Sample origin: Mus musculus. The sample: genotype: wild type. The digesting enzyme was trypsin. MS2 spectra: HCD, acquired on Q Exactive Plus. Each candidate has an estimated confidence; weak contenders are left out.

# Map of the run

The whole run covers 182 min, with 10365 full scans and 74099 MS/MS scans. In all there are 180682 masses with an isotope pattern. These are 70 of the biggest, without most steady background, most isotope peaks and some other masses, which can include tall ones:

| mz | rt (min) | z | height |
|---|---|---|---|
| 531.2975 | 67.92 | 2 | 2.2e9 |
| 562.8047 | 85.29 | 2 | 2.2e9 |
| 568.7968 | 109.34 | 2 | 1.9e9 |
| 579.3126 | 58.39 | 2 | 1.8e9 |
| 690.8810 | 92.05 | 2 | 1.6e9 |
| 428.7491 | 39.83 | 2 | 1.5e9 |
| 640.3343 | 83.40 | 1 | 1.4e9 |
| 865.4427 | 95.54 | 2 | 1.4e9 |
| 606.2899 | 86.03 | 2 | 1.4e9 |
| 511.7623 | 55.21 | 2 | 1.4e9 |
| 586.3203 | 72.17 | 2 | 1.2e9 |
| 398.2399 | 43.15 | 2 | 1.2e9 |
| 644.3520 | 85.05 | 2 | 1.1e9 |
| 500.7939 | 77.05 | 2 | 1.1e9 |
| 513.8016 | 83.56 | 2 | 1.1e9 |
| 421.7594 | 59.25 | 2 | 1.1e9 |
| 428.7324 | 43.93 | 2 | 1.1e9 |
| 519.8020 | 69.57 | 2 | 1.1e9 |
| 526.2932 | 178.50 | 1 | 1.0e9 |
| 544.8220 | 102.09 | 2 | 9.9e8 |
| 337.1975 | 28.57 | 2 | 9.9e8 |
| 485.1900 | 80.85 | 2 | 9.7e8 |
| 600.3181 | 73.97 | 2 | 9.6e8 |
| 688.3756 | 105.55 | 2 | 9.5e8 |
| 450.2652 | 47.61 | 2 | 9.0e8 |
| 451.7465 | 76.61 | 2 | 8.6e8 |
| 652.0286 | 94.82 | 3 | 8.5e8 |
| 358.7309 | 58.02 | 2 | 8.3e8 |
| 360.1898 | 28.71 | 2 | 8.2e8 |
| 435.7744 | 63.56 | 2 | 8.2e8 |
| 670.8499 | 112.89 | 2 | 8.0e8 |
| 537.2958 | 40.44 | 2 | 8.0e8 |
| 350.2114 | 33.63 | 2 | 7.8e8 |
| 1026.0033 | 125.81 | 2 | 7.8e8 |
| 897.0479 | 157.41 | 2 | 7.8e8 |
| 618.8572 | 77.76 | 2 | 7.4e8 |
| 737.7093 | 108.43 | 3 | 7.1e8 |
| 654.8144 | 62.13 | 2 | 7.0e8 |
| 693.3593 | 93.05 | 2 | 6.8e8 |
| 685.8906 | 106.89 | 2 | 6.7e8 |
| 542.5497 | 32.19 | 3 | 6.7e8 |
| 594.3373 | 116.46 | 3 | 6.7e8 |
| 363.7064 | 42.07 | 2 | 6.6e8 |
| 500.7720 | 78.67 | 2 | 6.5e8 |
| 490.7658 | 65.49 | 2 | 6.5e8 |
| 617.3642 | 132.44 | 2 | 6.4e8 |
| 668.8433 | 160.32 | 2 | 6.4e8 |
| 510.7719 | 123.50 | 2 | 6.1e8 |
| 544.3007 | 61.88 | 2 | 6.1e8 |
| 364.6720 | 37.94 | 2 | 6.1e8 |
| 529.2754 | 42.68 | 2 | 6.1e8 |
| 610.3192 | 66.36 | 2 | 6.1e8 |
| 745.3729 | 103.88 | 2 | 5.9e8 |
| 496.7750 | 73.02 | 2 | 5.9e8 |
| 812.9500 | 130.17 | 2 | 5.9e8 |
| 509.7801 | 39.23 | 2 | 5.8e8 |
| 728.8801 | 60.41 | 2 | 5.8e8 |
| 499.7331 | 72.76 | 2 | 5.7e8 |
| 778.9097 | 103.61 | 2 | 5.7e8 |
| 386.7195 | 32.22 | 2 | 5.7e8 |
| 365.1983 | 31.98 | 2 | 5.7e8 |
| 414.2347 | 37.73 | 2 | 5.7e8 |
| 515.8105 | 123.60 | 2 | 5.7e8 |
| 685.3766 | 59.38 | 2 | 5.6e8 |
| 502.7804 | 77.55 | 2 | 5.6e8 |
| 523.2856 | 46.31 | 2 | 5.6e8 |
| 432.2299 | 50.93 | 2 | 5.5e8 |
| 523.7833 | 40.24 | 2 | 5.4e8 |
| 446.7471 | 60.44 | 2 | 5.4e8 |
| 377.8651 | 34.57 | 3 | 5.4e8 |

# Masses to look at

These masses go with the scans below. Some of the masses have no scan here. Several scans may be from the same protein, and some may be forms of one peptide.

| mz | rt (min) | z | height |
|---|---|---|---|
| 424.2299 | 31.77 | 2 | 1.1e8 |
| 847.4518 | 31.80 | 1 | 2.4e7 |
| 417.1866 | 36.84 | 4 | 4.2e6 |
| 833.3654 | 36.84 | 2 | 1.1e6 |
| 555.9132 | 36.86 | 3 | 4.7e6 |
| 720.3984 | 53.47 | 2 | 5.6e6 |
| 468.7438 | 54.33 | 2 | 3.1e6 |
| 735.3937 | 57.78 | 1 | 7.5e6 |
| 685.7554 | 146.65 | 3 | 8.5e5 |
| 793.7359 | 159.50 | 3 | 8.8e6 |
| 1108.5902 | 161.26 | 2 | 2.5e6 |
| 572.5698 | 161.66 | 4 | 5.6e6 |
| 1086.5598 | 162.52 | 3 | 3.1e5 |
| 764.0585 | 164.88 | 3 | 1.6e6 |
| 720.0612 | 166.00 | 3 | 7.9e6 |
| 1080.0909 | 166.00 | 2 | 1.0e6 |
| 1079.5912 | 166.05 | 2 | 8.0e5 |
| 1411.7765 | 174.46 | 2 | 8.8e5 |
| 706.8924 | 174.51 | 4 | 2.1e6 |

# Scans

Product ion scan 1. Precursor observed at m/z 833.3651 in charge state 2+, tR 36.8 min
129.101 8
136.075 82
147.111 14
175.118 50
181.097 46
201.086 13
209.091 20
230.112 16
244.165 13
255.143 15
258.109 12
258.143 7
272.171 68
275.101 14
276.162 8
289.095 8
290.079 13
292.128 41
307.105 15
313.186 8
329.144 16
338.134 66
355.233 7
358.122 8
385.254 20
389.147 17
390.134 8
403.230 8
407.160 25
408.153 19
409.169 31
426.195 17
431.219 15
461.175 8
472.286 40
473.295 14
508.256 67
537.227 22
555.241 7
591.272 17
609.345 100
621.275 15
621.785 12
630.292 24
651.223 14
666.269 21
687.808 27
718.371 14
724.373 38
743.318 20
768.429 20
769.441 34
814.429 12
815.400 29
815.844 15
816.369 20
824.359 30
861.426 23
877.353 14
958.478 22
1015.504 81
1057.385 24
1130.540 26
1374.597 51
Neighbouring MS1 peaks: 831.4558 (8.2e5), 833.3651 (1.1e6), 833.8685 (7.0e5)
What it could be:
1. YQDEDGPHDHSLPR - very strong, 99%
Peak identities: 175.118 (y1); 272.171 (y2); 385.254 (y3); 472.286 (y4); 609.345 (y5); 724.373 (y6); 861.426 (y7); 431.219 (y7²⁺); 958.478 (y8); 1015.504 (y9); 508.256 (y9²⁺); 1130.540 (y10); 630.292 (y11²⁺); 1374.597 (y12); 687.808 (y12²⁺); 292.128 (b2); 651.223 (b5); 1057.385 (b9); 255.143 (y2-NH3); 743.318 (y13-NH3²⁺); 275.101 (b2-NH3); 389.147 (b3-H2O); 824.359 (p-H2O²⁺); 136.075 (immonium Y)

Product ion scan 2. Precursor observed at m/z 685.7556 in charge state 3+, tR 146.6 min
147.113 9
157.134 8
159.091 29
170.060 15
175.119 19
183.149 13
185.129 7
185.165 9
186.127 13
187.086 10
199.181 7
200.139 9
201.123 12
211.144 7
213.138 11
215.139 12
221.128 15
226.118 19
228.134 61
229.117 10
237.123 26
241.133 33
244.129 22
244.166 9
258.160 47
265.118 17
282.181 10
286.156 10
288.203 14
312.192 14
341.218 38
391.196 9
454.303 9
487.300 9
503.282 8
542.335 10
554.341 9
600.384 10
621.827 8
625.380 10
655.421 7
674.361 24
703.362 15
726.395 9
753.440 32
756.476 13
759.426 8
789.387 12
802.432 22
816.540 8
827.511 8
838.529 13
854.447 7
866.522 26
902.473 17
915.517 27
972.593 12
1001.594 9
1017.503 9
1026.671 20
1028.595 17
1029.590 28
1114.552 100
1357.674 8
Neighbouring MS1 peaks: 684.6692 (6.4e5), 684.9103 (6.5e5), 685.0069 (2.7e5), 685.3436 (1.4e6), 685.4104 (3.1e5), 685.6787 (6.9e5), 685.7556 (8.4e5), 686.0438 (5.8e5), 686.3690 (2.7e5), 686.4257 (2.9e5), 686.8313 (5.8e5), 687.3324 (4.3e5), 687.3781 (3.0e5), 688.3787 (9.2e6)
What it could be: no peptide assigned

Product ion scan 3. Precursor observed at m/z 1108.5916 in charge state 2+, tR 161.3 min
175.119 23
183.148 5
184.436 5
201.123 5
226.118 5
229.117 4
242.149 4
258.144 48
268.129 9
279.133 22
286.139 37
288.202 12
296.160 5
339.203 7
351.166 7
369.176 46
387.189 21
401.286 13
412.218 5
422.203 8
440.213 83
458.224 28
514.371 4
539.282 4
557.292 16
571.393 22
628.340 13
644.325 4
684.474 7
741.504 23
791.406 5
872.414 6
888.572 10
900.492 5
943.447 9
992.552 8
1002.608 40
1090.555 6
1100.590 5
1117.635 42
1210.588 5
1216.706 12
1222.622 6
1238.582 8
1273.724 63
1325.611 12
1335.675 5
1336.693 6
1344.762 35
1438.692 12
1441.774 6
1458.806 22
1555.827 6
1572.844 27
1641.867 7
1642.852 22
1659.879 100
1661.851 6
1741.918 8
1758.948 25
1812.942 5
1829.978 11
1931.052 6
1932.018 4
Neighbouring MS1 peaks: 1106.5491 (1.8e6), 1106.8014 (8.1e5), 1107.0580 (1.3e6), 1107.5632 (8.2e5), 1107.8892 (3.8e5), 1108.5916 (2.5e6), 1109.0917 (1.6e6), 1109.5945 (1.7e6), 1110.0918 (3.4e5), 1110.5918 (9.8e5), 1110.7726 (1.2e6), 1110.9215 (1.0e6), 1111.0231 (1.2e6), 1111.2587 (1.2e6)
What it could be:
1. (cam)-DLTAVSNNAGVDNFGLGLLLR - weak, 50%
2. D(cam)LTAVSNNAGVDNFGLGLLLR - very weak, 15%
Peak identities for the leading candidate: 175.119 (y1); 288.202 (y2); 401.286 (y3); 514.371 (y4); 571.393 (y5); 684.474 (y6); 741.504 (y7); 888.572 (y8); 1002.608 (y9); 1117.635 (y10); 1216.706 (y11); 1273.724 (y12); 1344.762 (y13); 1458.806 (y14); 1572.844 (y15); 1659.879 (y16); 1758.948 (y17); 1829.978 (y18); 286.139 (b2); 387.189 (b3); 458.224 (b4); 557.292 (b5); 644.325 (b6); 872.414 (b8); 943.447 (b9); 1441.774 (y14-NH3); 1555.827 (y15-NH3); 1641.867 (y16-H2O); 1642.852 (y16-NH3); 1741.918 (y17-NH3); 268.129 (b2-H2O); 369.176 (b3-H2O); 440.213 (b4-H2O); 539.282 (b5-H2O); 258.144 (a2)

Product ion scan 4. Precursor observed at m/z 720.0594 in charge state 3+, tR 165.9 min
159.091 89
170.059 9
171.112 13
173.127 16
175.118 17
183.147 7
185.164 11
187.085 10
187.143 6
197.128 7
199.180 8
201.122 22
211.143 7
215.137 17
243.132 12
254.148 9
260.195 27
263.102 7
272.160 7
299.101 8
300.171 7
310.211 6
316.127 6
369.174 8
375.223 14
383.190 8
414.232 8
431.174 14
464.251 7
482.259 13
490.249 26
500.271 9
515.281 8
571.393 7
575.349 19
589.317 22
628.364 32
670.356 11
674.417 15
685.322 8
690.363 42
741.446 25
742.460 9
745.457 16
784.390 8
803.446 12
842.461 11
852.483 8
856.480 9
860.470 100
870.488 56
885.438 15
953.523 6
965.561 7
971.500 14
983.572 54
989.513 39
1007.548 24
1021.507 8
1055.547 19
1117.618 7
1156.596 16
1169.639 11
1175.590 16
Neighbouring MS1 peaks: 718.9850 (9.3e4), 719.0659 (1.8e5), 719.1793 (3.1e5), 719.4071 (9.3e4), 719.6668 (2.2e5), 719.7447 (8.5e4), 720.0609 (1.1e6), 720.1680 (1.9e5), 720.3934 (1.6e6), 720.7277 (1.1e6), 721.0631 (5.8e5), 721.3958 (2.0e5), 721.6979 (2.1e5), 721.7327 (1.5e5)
What it could be:
1. KN(deam)GLTLIELWEGLTVDDIK - strong, 95%
Peak identities: 260.195 (y2); 375.223 (y3); 490.249 (y4); 589.317 (y5); 690.363 (y6); 803.446 (y7); 860.470 (y8); 989.513 (y9); 1175.590 (y10); 414.232 (b4); 515.281 (b5); 628.364 (b6); 741.446 (b7); 870.488 (b8); 983.572 (b9); 842.461 (y8-H2O); 971.500 (y9-H2O); 852.483 (b8-H2O); 965.561 (b9-H2O); 171.112 (internal GL); 173.127 (internal TV-CO); 187.143 (internal LT-CO); 197.128 (internal LT-H2O); 201.122 (internal TV); 215.137 (internal LT); 243.132 (internal IE); 254.148 (internal GLT-H2O); 272.160 (internal GLT); 300.171 (internal LW); 316.127 (internal WE); 431.174 (internal TVDD); 159.091 (immonium W)

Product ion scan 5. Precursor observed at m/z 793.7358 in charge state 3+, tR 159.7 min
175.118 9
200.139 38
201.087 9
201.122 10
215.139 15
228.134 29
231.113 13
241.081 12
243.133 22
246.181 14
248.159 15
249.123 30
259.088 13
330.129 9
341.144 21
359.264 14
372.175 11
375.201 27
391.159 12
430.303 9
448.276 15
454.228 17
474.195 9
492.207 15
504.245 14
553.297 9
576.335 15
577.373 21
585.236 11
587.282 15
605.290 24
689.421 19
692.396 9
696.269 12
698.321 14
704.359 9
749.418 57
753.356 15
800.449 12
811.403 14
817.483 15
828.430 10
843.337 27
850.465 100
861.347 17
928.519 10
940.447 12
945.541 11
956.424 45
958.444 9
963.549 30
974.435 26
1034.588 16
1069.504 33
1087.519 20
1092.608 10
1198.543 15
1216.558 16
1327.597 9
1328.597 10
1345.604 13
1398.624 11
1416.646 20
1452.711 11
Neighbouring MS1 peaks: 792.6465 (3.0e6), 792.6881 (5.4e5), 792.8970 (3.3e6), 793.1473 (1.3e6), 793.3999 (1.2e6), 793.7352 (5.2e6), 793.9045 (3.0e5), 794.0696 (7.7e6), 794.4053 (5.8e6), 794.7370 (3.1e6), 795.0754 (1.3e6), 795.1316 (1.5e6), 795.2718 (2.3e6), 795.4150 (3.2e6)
What it could be:
1. EFN(deam)GQHFILEEAITGDFALVK - moderate, 70%
2. EFNGQ(deam)HFILEEAITGDFALVK - very weak, 15%
Peak identities for the leading candidate: 246.181 (y2); 359.264 (y3); 430.303 (y4); 577.373 (y5); 692.396 (y6); 749.418 (y7); 850.465 (y8); 963.549 (y9); 1034.588 (y10); 861.347 (b7); 974.435 (b8); 1087.519 (b9); 1216.558 (b10); 1345.604 (b11); 1416.646 (b12); 945.541 (y9-H2O); 696.269 (b6-H2O); 843.337 (b7-H2O); 956.424 (b8-H2O); 1069.504 (b9-H2O); 1198.543 (b10-H2O); 1327.597 (b11-H2O); 1398.624 (b12-H2O); 249.123 (a2); 201.087 (internal EA); 215.139 (internal IT); 243.133 (internal LE); 330.129 (internal EEA); 372.175 (internal LEE); 391.159 (internal GDFA); 1328.597 (b11-H2O isotope)

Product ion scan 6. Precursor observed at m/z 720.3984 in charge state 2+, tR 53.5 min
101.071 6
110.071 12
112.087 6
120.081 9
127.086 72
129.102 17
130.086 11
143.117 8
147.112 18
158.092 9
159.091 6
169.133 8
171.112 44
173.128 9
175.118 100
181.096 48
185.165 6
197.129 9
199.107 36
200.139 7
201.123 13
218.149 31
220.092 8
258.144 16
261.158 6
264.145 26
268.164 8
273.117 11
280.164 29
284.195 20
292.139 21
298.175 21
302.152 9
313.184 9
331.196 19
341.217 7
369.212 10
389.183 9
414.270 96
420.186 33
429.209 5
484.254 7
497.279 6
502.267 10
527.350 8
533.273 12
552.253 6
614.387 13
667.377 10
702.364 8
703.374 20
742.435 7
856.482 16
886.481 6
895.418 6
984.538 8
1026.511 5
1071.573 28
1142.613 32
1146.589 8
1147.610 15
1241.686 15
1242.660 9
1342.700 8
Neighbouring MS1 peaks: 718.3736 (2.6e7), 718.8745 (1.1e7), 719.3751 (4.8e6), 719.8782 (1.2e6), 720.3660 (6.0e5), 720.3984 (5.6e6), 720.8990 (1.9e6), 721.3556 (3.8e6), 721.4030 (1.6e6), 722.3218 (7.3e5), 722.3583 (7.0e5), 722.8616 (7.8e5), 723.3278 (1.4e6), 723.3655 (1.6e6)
What it could be:
1. PTVASQNQSLPVAK - very strong, 99%
Peak identities: 147.112 (y1); 218.149 (y2); 414.270 (y4); 527.350 (y5); 614.387 (y6); 742.435 (y7); 856.482 (y8); 984.538 (y9); 1071.573 (y10); 1142.613 (y11); 1241.686 (y12); 199.107 (b2); 298.175 (b3); 369.212 (b4); 1026.511 (b10); 129.102 (y1-H2O); 130.086 (y1-NH3); 200.139 (y2-H2O); 201.123 (y2-NH3); 181.096 (b2-H2O); 280.164 (b3-H2O); 895.418 (b9-H2O); 171.112 (a2); 341.217 (a4); 169.133 (internal PV-CO); 197.129 (internal PV); 258.144 (internal VAS); 268.164 (internal PVA); 101.071 (immonium Q)

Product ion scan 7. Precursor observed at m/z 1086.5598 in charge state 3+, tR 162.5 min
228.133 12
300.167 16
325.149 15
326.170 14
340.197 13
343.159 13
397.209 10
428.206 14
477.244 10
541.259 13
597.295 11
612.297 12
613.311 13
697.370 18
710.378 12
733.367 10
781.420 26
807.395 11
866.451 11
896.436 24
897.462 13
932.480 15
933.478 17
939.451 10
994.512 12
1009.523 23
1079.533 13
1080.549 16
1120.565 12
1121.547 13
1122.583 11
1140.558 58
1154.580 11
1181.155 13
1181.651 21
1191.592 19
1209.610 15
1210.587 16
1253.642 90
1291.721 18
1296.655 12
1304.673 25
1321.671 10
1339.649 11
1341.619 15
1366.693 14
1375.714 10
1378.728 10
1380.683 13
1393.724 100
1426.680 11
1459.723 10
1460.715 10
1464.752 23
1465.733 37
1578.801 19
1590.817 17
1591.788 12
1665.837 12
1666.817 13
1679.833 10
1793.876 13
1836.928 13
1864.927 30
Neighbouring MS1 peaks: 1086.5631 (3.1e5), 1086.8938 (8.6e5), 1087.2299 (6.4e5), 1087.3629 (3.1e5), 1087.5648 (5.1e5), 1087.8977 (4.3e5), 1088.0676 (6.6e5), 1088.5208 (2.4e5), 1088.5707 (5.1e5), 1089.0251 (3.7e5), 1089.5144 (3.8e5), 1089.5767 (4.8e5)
What it could be:
1. VAEQVGIDRGDIPDLSQAPSSLLDALEQHLA - very strong, 99%
Peak identities: 340.197 (y3); 597.295 (y5); 710.378 (y6); 781.420 (y7); 896.436 (y8); 1009.523 (y9); 1296.655 (y12); 1393.724 (y13); 697.370 (y13²⁺); 1464.752 (y14); 1679.833 (y16); 428.206 (b4); 1140.558 (b11); 1253.642 (b12); 1465.733 (b14); 733.367 (b14²⁺); 1578.801 (b15); 1665.837 (b16); 1793.876 (b17); 897.462 (b17²⁺); 1864.927 (b18); 1459.723 (b28²⁺); 1375.714 (y13-H2O); 994.512 (y19-NH3²⁺); 1836.928 (a18); 1080.549 (p-H2O³⁺); 228.133 (internal QV); 326.170 (internal DIP); 343.159 (internal APSS); 541.259 (internal PDLSQ); 612.297 (internal PDLSQA); 613.311 (internal PSSLLD)

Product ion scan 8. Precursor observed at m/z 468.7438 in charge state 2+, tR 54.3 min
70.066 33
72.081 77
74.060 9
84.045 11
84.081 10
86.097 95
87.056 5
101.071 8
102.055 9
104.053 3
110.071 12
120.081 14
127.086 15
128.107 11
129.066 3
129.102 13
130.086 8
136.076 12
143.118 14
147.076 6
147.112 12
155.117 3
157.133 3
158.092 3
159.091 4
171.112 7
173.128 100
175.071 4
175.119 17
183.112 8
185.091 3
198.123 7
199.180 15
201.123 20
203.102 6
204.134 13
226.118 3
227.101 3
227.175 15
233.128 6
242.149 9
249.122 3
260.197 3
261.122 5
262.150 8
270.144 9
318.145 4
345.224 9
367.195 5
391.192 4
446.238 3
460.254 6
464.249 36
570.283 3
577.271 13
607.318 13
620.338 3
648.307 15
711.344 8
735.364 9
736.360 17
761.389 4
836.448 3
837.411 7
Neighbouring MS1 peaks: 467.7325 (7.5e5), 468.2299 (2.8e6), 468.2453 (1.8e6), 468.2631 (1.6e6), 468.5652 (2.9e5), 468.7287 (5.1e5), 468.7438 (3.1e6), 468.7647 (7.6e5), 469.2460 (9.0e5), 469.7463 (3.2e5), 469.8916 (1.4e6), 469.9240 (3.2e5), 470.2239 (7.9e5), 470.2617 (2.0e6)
What it could be:
1. VTEFDAVR - very strong, 99%
Peak identities: 175.119 (y1); 345.224 (y3); 460.254 (y4); 607.318 (y5); 736.360 (y6); 837.411 (y7); 201.123 (b2); 158.092 (y1-NH3); 183.112 (b2-H2O); 173.128 (a2); 72.081 (immonium V); 74.060 (immonium T); 84.045 (immonium E-H2O); 102.055 (immonium E); 120.081 (immonium F)
Another precursor seems to contribute: SSLAWESR, charge 2, m/z 468.23; its peaks: 175.071 (b2); 262.150 (y2); 391.192 (y3); 577.271 (y4); 648.307 (y5); 761.389 (y6)

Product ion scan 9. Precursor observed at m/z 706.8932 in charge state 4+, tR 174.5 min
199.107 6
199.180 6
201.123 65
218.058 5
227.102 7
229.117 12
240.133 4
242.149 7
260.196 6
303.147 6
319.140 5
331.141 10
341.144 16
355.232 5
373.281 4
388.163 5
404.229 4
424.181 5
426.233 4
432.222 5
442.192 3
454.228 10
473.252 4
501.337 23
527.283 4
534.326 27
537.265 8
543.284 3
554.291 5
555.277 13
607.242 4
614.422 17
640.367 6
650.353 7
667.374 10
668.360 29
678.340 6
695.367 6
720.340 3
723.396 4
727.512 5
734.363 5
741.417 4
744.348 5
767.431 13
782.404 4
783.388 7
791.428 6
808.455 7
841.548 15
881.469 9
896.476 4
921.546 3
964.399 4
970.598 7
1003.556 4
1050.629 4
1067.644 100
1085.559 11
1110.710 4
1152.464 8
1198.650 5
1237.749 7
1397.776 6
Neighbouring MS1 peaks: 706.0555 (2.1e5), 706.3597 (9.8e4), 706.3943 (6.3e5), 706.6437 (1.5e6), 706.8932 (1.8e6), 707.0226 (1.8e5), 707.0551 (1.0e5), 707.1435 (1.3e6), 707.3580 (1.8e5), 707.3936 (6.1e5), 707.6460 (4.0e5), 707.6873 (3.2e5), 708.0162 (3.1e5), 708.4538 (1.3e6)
What it could be:
1. DIPN(deam)GATLLVGGFGLC(cam)GIPENLIGALLK via the M+1 peak - moderate, 80%
2. DIPNGATLLVGGFGLC(cam)GIPENLIGALLK via the M+2 peak - very weak, 10%
Peak identities for the leading candidate: 260.196 (y2); 373.281 (y3); 501.337 (y5); 614.422 (y6); 727.512 (y7); 841.548 (y8); 970.598 (y9); 1067.644 (y10); 534.326 (y10²⁺); 1237.749 (y12); 1397.776 (y13); 229.117 (b2); 783.388 (b8); 896.476 (b9); 1050.629 (y10-NH3); 201.123 (a2); 199.107 (internal PE-CO); 218.058 (internal C(cam)G); 227.102 (internal PE); 242.149 (internal IGA); 319.140 (internal GGFG); 331.141 (internal GLC(cam)); 341.144 (internal PEN); 355.232 (internal LIGA); 388.163 (internal GLC(cam)G); 442.192 (internal PN(deam)GAT); 454.228 (internal IPEN); 555.277 (internal PN(deam)GATL)

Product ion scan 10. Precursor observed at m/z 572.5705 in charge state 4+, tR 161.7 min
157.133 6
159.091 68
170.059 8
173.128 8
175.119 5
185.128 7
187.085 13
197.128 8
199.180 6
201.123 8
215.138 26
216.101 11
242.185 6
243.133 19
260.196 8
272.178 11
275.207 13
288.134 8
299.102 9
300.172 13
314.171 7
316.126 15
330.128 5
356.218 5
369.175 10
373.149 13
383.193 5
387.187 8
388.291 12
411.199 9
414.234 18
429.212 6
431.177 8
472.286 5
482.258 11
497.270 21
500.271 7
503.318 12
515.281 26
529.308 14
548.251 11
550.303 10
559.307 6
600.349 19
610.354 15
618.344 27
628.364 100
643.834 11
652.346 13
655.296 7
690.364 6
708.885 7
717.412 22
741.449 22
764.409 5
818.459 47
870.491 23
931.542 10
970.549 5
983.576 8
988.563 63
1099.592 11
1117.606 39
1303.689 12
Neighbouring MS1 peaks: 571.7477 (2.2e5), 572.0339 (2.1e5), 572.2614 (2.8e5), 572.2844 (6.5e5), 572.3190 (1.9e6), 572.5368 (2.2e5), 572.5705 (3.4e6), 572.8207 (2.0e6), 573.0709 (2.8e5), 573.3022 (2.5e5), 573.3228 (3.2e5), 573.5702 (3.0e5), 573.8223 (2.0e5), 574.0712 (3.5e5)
What it could be:
1. KN(deam)GLTLIELWEGLTVDDIKK via the M+1 peak - strong, 90%
Peak identities: 275.207 (y2); 388.291 (y3); 503.318 (y4); 618.344 (y5); 717.412 (y6); 818.459 (y7); 931.542 (y8); 988.563 (y9); 1117.606 (y10); 559.307 (y10²⁺); 1303.689 (y11); 652.346 (y11²⁺); 708.885 (y12²⁺); 414.234 (b4); 515.281 (b5); 628.364 (b6); 741.449 (b7); 870.491 (b8); 983.576 (b9); 970.549 (y9-H2O); 1099.592 (y10-H2O); 550.303 (y10-H2O²⁺); 643.834 (y11-NH3²⁺); 764.409 (y13-H2O²⁺); 497.270 (b5-H2O); 610.354 (b6-H2O); 173.128 (internal TV-CO); 197.128 (internal LT-H2O); 201.123 (internal TV); 215.138 (internal LT); 242.185 (internal IK); 243.133 (internal IE); 288.134 (internal WE-CO); 300.172 (internal LW); 316.126 (internal WE); 330.128 (internal VDD); 356.218 (internal LIE); 373.149 (internal WEG); 387.187 (internal N(deam)GLT); 411.199 (internal ELW-H2O); 429.212 (internal ELW); 431.177 (internal TVDD); 159.091 (immonium W)

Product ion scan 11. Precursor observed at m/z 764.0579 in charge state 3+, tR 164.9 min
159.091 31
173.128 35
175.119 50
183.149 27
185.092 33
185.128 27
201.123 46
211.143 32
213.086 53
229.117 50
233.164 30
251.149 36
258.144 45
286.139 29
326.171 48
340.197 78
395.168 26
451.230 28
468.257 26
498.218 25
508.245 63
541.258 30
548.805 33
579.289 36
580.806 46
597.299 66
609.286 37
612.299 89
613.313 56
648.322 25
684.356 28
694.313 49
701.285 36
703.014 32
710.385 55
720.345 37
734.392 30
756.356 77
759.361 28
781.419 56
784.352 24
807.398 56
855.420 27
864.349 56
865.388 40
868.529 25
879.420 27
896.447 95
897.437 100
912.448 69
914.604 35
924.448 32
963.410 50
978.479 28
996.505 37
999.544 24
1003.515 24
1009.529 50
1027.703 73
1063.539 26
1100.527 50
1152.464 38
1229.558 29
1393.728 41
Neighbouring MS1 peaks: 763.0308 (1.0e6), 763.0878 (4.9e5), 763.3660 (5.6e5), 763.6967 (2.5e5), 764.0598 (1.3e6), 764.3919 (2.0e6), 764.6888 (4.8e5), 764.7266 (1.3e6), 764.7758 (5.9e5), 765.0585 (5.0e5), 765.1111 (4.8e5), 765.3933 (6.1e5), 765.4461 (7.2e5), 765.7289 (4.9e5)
Against scan 7, this peptide measures about 967.51 Da lighter. Recurring here: that scan's y3, y5, y6, y7, y8, y9 and y13. Shifted by that mass: that scan's b12 to 286.139 (b3 here), b14 to 498.218 (b5 here), b18 to 897.437 (b9 here).
What it could be:
1. GDIPDLSQAPSSLLDALEQHLA - strong, 90%
Peak identities: 340.197 (y3); 468.257 (y4); 597.299 (y5); 710.385 (y6); 781.419 (y7); 896.447 (y8); 1009.529 (y9); 1393.728 (y13); 286.139 (b3); 498.218 (b5); 897.437 (b9); 185.128 (y2-H2O); 451.230 (y4-NH3); 579.289 (y5-H2O); 879.420 (b9-H2O); 258.144 (a3); 326.171 (internal DIP); 395.168 (internal EQH); 541.258 (internal PDLSQ); 612.299 (internal PDLSQA)

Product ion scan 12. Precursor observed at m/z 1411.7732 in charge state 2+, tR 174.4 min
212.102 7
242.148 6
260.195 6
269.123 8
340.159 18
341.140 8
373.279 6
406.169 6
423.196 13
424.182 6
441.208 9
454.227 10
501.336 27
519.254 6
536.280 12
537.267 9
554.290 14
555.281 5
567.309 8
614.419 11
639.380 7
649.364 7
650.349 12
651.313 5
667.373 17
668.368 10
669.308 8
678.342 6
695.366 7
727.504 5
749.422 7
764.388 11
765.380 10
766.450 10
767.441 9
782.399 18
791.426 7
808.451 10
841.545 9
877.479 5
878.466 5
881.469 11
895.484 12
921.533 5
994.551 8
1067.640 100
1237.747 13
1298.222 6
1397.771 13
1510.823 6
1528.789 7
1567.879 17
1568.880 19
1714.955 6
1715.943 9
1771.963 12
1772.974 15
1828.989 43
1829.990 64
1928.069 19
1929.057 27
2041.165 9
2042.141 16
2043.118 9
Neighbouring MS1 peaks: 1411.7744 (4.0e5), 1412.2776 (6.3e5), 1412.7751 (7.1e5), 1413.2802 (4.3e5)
What it could be:
1. DIPNGATLLVGGFGLC(cam)GIPENLIGALLK - very strong, 99%
Peak identities: 260.195 (y2); 373.279 (y3); 501.336 (y5); 614.419 (y6); 727.504 (y7); 841.545 (y8); 1067.640 (y10); 1237.747 (y12); 1397.771 (y13); 1567.879 (y15); 1714.955 (y16); 1771.963 (y17); 1828.989 (y18); 1928.069 (y19); 782.399 (b8); 895.484 (b9); 994.551 (b10); 764.388 (b8-H2O); 765.380 (b8-NH3); 877.479 (b9-H2O); 212.102 (internal PN); 242.148 (internal IGA); 269.123 (internal PNG); 340.159 (internal PNGA); 441.208 (internal PNGAT); 454.227 (internal IPEN); 554.290 (internal PNGATL); 567.309 (internal PENLI); 1568.880 (y15 isotope); 1772.974 (y17 isotope); 1829.990 (y18 isotope); 1929.057 (y19 isotope)

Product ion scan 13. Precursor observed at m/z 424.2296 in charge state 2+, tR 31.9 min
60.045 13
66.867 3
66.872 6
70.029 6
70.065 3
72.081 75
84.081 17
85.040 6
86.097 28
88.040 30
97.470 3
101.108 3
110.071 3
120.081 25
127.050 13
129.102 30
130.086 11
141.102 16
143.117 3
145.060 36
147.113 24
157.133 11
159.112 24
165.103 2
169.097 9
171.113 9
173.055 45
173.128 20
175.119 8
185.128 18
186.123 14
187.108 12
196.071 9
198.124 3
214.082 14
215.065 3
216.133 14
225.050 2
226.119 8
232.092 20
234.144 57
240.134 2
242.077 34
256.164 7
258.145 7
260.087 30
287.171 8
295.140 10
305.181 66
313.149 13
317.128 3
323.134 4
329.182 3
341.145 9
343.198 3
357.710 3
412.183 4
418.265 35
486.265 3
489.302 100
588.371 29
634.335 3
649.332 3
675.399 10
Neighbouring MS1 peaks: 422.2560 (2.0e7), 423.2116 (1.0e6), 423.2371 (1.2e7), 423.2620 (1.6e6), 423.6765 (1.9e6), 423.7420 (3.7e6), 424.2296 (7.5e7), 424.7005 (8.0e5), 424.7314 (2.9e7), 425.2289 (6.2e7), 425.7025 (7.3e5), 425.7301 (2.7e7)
What it could be:
1. DGSVAIASK - very strong, 99%
Peak identities: 147.113 (y1); 234.144 (y2); 305.181 (y3); 418.265 (y4); 489.302 (y5); 588.371 (y6); 675.399 (y7); 173.055 (b2); 260.087 (b3); 129.102 (y1-H2O); 130.086 (y1-NH3); 216.133 (y2-H2O); 287.171 (y3-H2O); 357.710 (y8-H2O²⁺); 242.077 (b3-H2O); 341.145 (b4-H2O); 412.183 (b5-H2O); 88.040 (a1); 145.060 (a2); 232.092 (a3); 143.117 (internal VA-CO); 157.133 (internal AI-CO); 159.112 (internal SV-CO); 169.097 (internal SV-H2O); 171.113 (internal VA); 185.128 (internal AI); 187.108 (internal SV); 240.134 (internal SVA-H2O); 256.164 (internal AIA); 258.145 (internal SVA); 343.198 (internal AIAS); 60.045 (immonium S); 72.081 (immonium V); 84.081 (immonium K-NH3); 86.097 (immonium L/I); 101.108 (immonium K)

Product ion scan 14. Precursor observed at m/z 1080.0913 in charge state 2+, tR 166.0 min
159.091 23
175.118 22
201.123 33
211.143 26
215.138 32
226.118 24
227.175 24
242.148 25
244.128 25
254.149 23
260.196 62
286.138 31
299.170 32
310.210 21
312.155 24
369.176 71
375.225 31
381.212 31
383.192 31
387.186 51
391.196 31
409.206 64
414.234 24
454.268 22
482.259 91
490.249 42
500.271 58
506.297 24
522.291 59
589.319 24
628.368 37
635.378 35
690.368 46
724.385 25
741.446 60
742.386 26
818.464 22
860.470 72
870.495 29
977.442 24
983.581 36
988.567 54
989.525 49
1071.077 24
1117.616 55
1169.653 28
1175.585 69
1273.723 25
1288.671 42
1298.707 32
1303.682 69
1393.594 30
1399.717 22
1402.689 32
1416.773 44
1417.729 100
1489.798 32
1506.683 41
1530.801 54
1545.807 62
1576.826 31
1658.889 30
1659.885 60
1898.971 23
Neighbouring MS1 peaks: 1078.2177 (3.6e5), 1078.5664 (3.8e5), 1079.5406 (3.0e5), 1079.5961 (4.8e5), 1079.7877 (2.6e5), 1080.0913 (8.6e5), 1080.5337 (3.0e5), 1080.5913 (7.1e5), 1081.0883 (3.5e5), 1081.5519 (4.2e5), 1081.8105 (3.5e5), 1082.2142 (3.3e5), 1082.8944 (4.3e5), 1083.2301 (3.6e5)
What it could be:
1. KN(deam)GLTLIELWEGLTVDDIK via the M+1 peak - strong, 90%
Peak identities: 260.196 (y2); 375.225 (y3); 490.249 (y4); 589.319 (y5); 690.368 (y6); 860.470 (y8); 989.525 (y9); 1175.585 (y10); 1288.671 (y11); 1417.729 (y12); 1530.801 (y13); 244.128 (b2); 414.234 (b4); 628.368 (b6); 741.446 (b7); 870.495 (b8); 983.581 (b9); 1169.653 (b10); 1298.707 (b11); 1898.971 (b17); 1399.717 (y12-H2O); 226.118 (b2-H2O); 1071.077 (p-NH3²⁺); 286.138 (internal N(deam)GL); 387.186 (internal N(deam)GLT); 159.091 (immonium W)

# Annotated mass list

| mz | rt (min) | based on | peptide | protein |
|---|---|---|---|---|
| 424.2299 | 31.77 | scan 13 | DGSVAIASK | Oxct1 |
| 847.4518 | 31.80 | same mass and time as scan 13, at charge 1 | DGSVAIASK | Oxct1 |
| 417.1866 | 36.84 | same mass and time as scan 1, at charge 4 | YQDEDGPHDHSLPR | Dlg2 |
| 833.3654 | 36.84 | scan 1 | YQDEDGPHDHSLPR | Dlg2 |
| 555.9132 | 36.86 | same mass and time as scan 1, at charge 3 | YQDEDGPHDHSLPR | Dlg2 |
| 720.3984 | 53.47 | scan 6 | PTVASQNQSLPVAK | Picalm |
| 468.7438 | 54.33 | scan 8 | VTEFDAVR | Vps45 |
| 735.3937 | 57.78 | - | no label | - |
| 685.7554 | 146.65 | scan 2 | no label | - |
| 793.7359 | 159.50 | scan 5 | EFN(deam)GQHFILEEAITGDFALVK (site uncertain) | Oxct1 |
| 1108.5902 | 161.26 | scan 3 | (cam)-DLTAVSNNAGVDNFGLGLLLR (only a guess) | Oxct1, if the peptide is right |
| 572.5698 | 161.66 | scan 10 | KN(deam)GLTLIELWEGLTVDDIKK via the M+1 peak | Oxct1 |
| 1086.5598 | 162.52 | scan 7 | VAEQVGIDRGDIPDLSQAPSSLLDALEQHLA | Picalm |
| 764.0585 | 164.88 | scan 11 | GDIPDLSQAPSSLLDALEQHLA | Picalm |
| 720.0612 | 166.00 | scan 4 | KN(deam)GLTLIELWEGLTVDDIK | Oxct1 |
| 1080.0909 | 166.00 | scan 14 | KN(deam)GLTLIELWEGLTVDDIK via the M+1 peak | Oxct1 |
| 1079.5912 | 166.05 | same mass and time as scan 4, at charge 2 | KN(deam)GLTLIELWEGLTVDDIK | Oxct1 |
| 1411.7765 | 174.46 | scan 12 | DIPNGATLLVGGFGLC(cam)GIPENLIGALLK | Oxct1 |
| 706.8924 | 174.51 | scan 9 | DIPN(deam)GATLLVGGFGLC(cam)GIPENLIGALLK via the M+1 peak (uncertain) | Oxct1 |

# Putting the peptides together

- Scans 4, 5, 9, 10, 12, 13 and 14: 5 peptides of Succinyl-CoA:3-ketoacid coenzyme A transferase 1, mitochondrial (Oxct1, Q9D0K2). These scans cover residues 52-79, 177-185, 191-211 and 481-500 of its 520 residues. Scan 3 may belong here too.
- Scans 6, 7 and 11: 3 peptides of Phosphatidylinositol-binding clathrin assembly protein (Picalm, Q7M6Y3). These scans cover residues 253-283 and 516-529 of its 660 residues.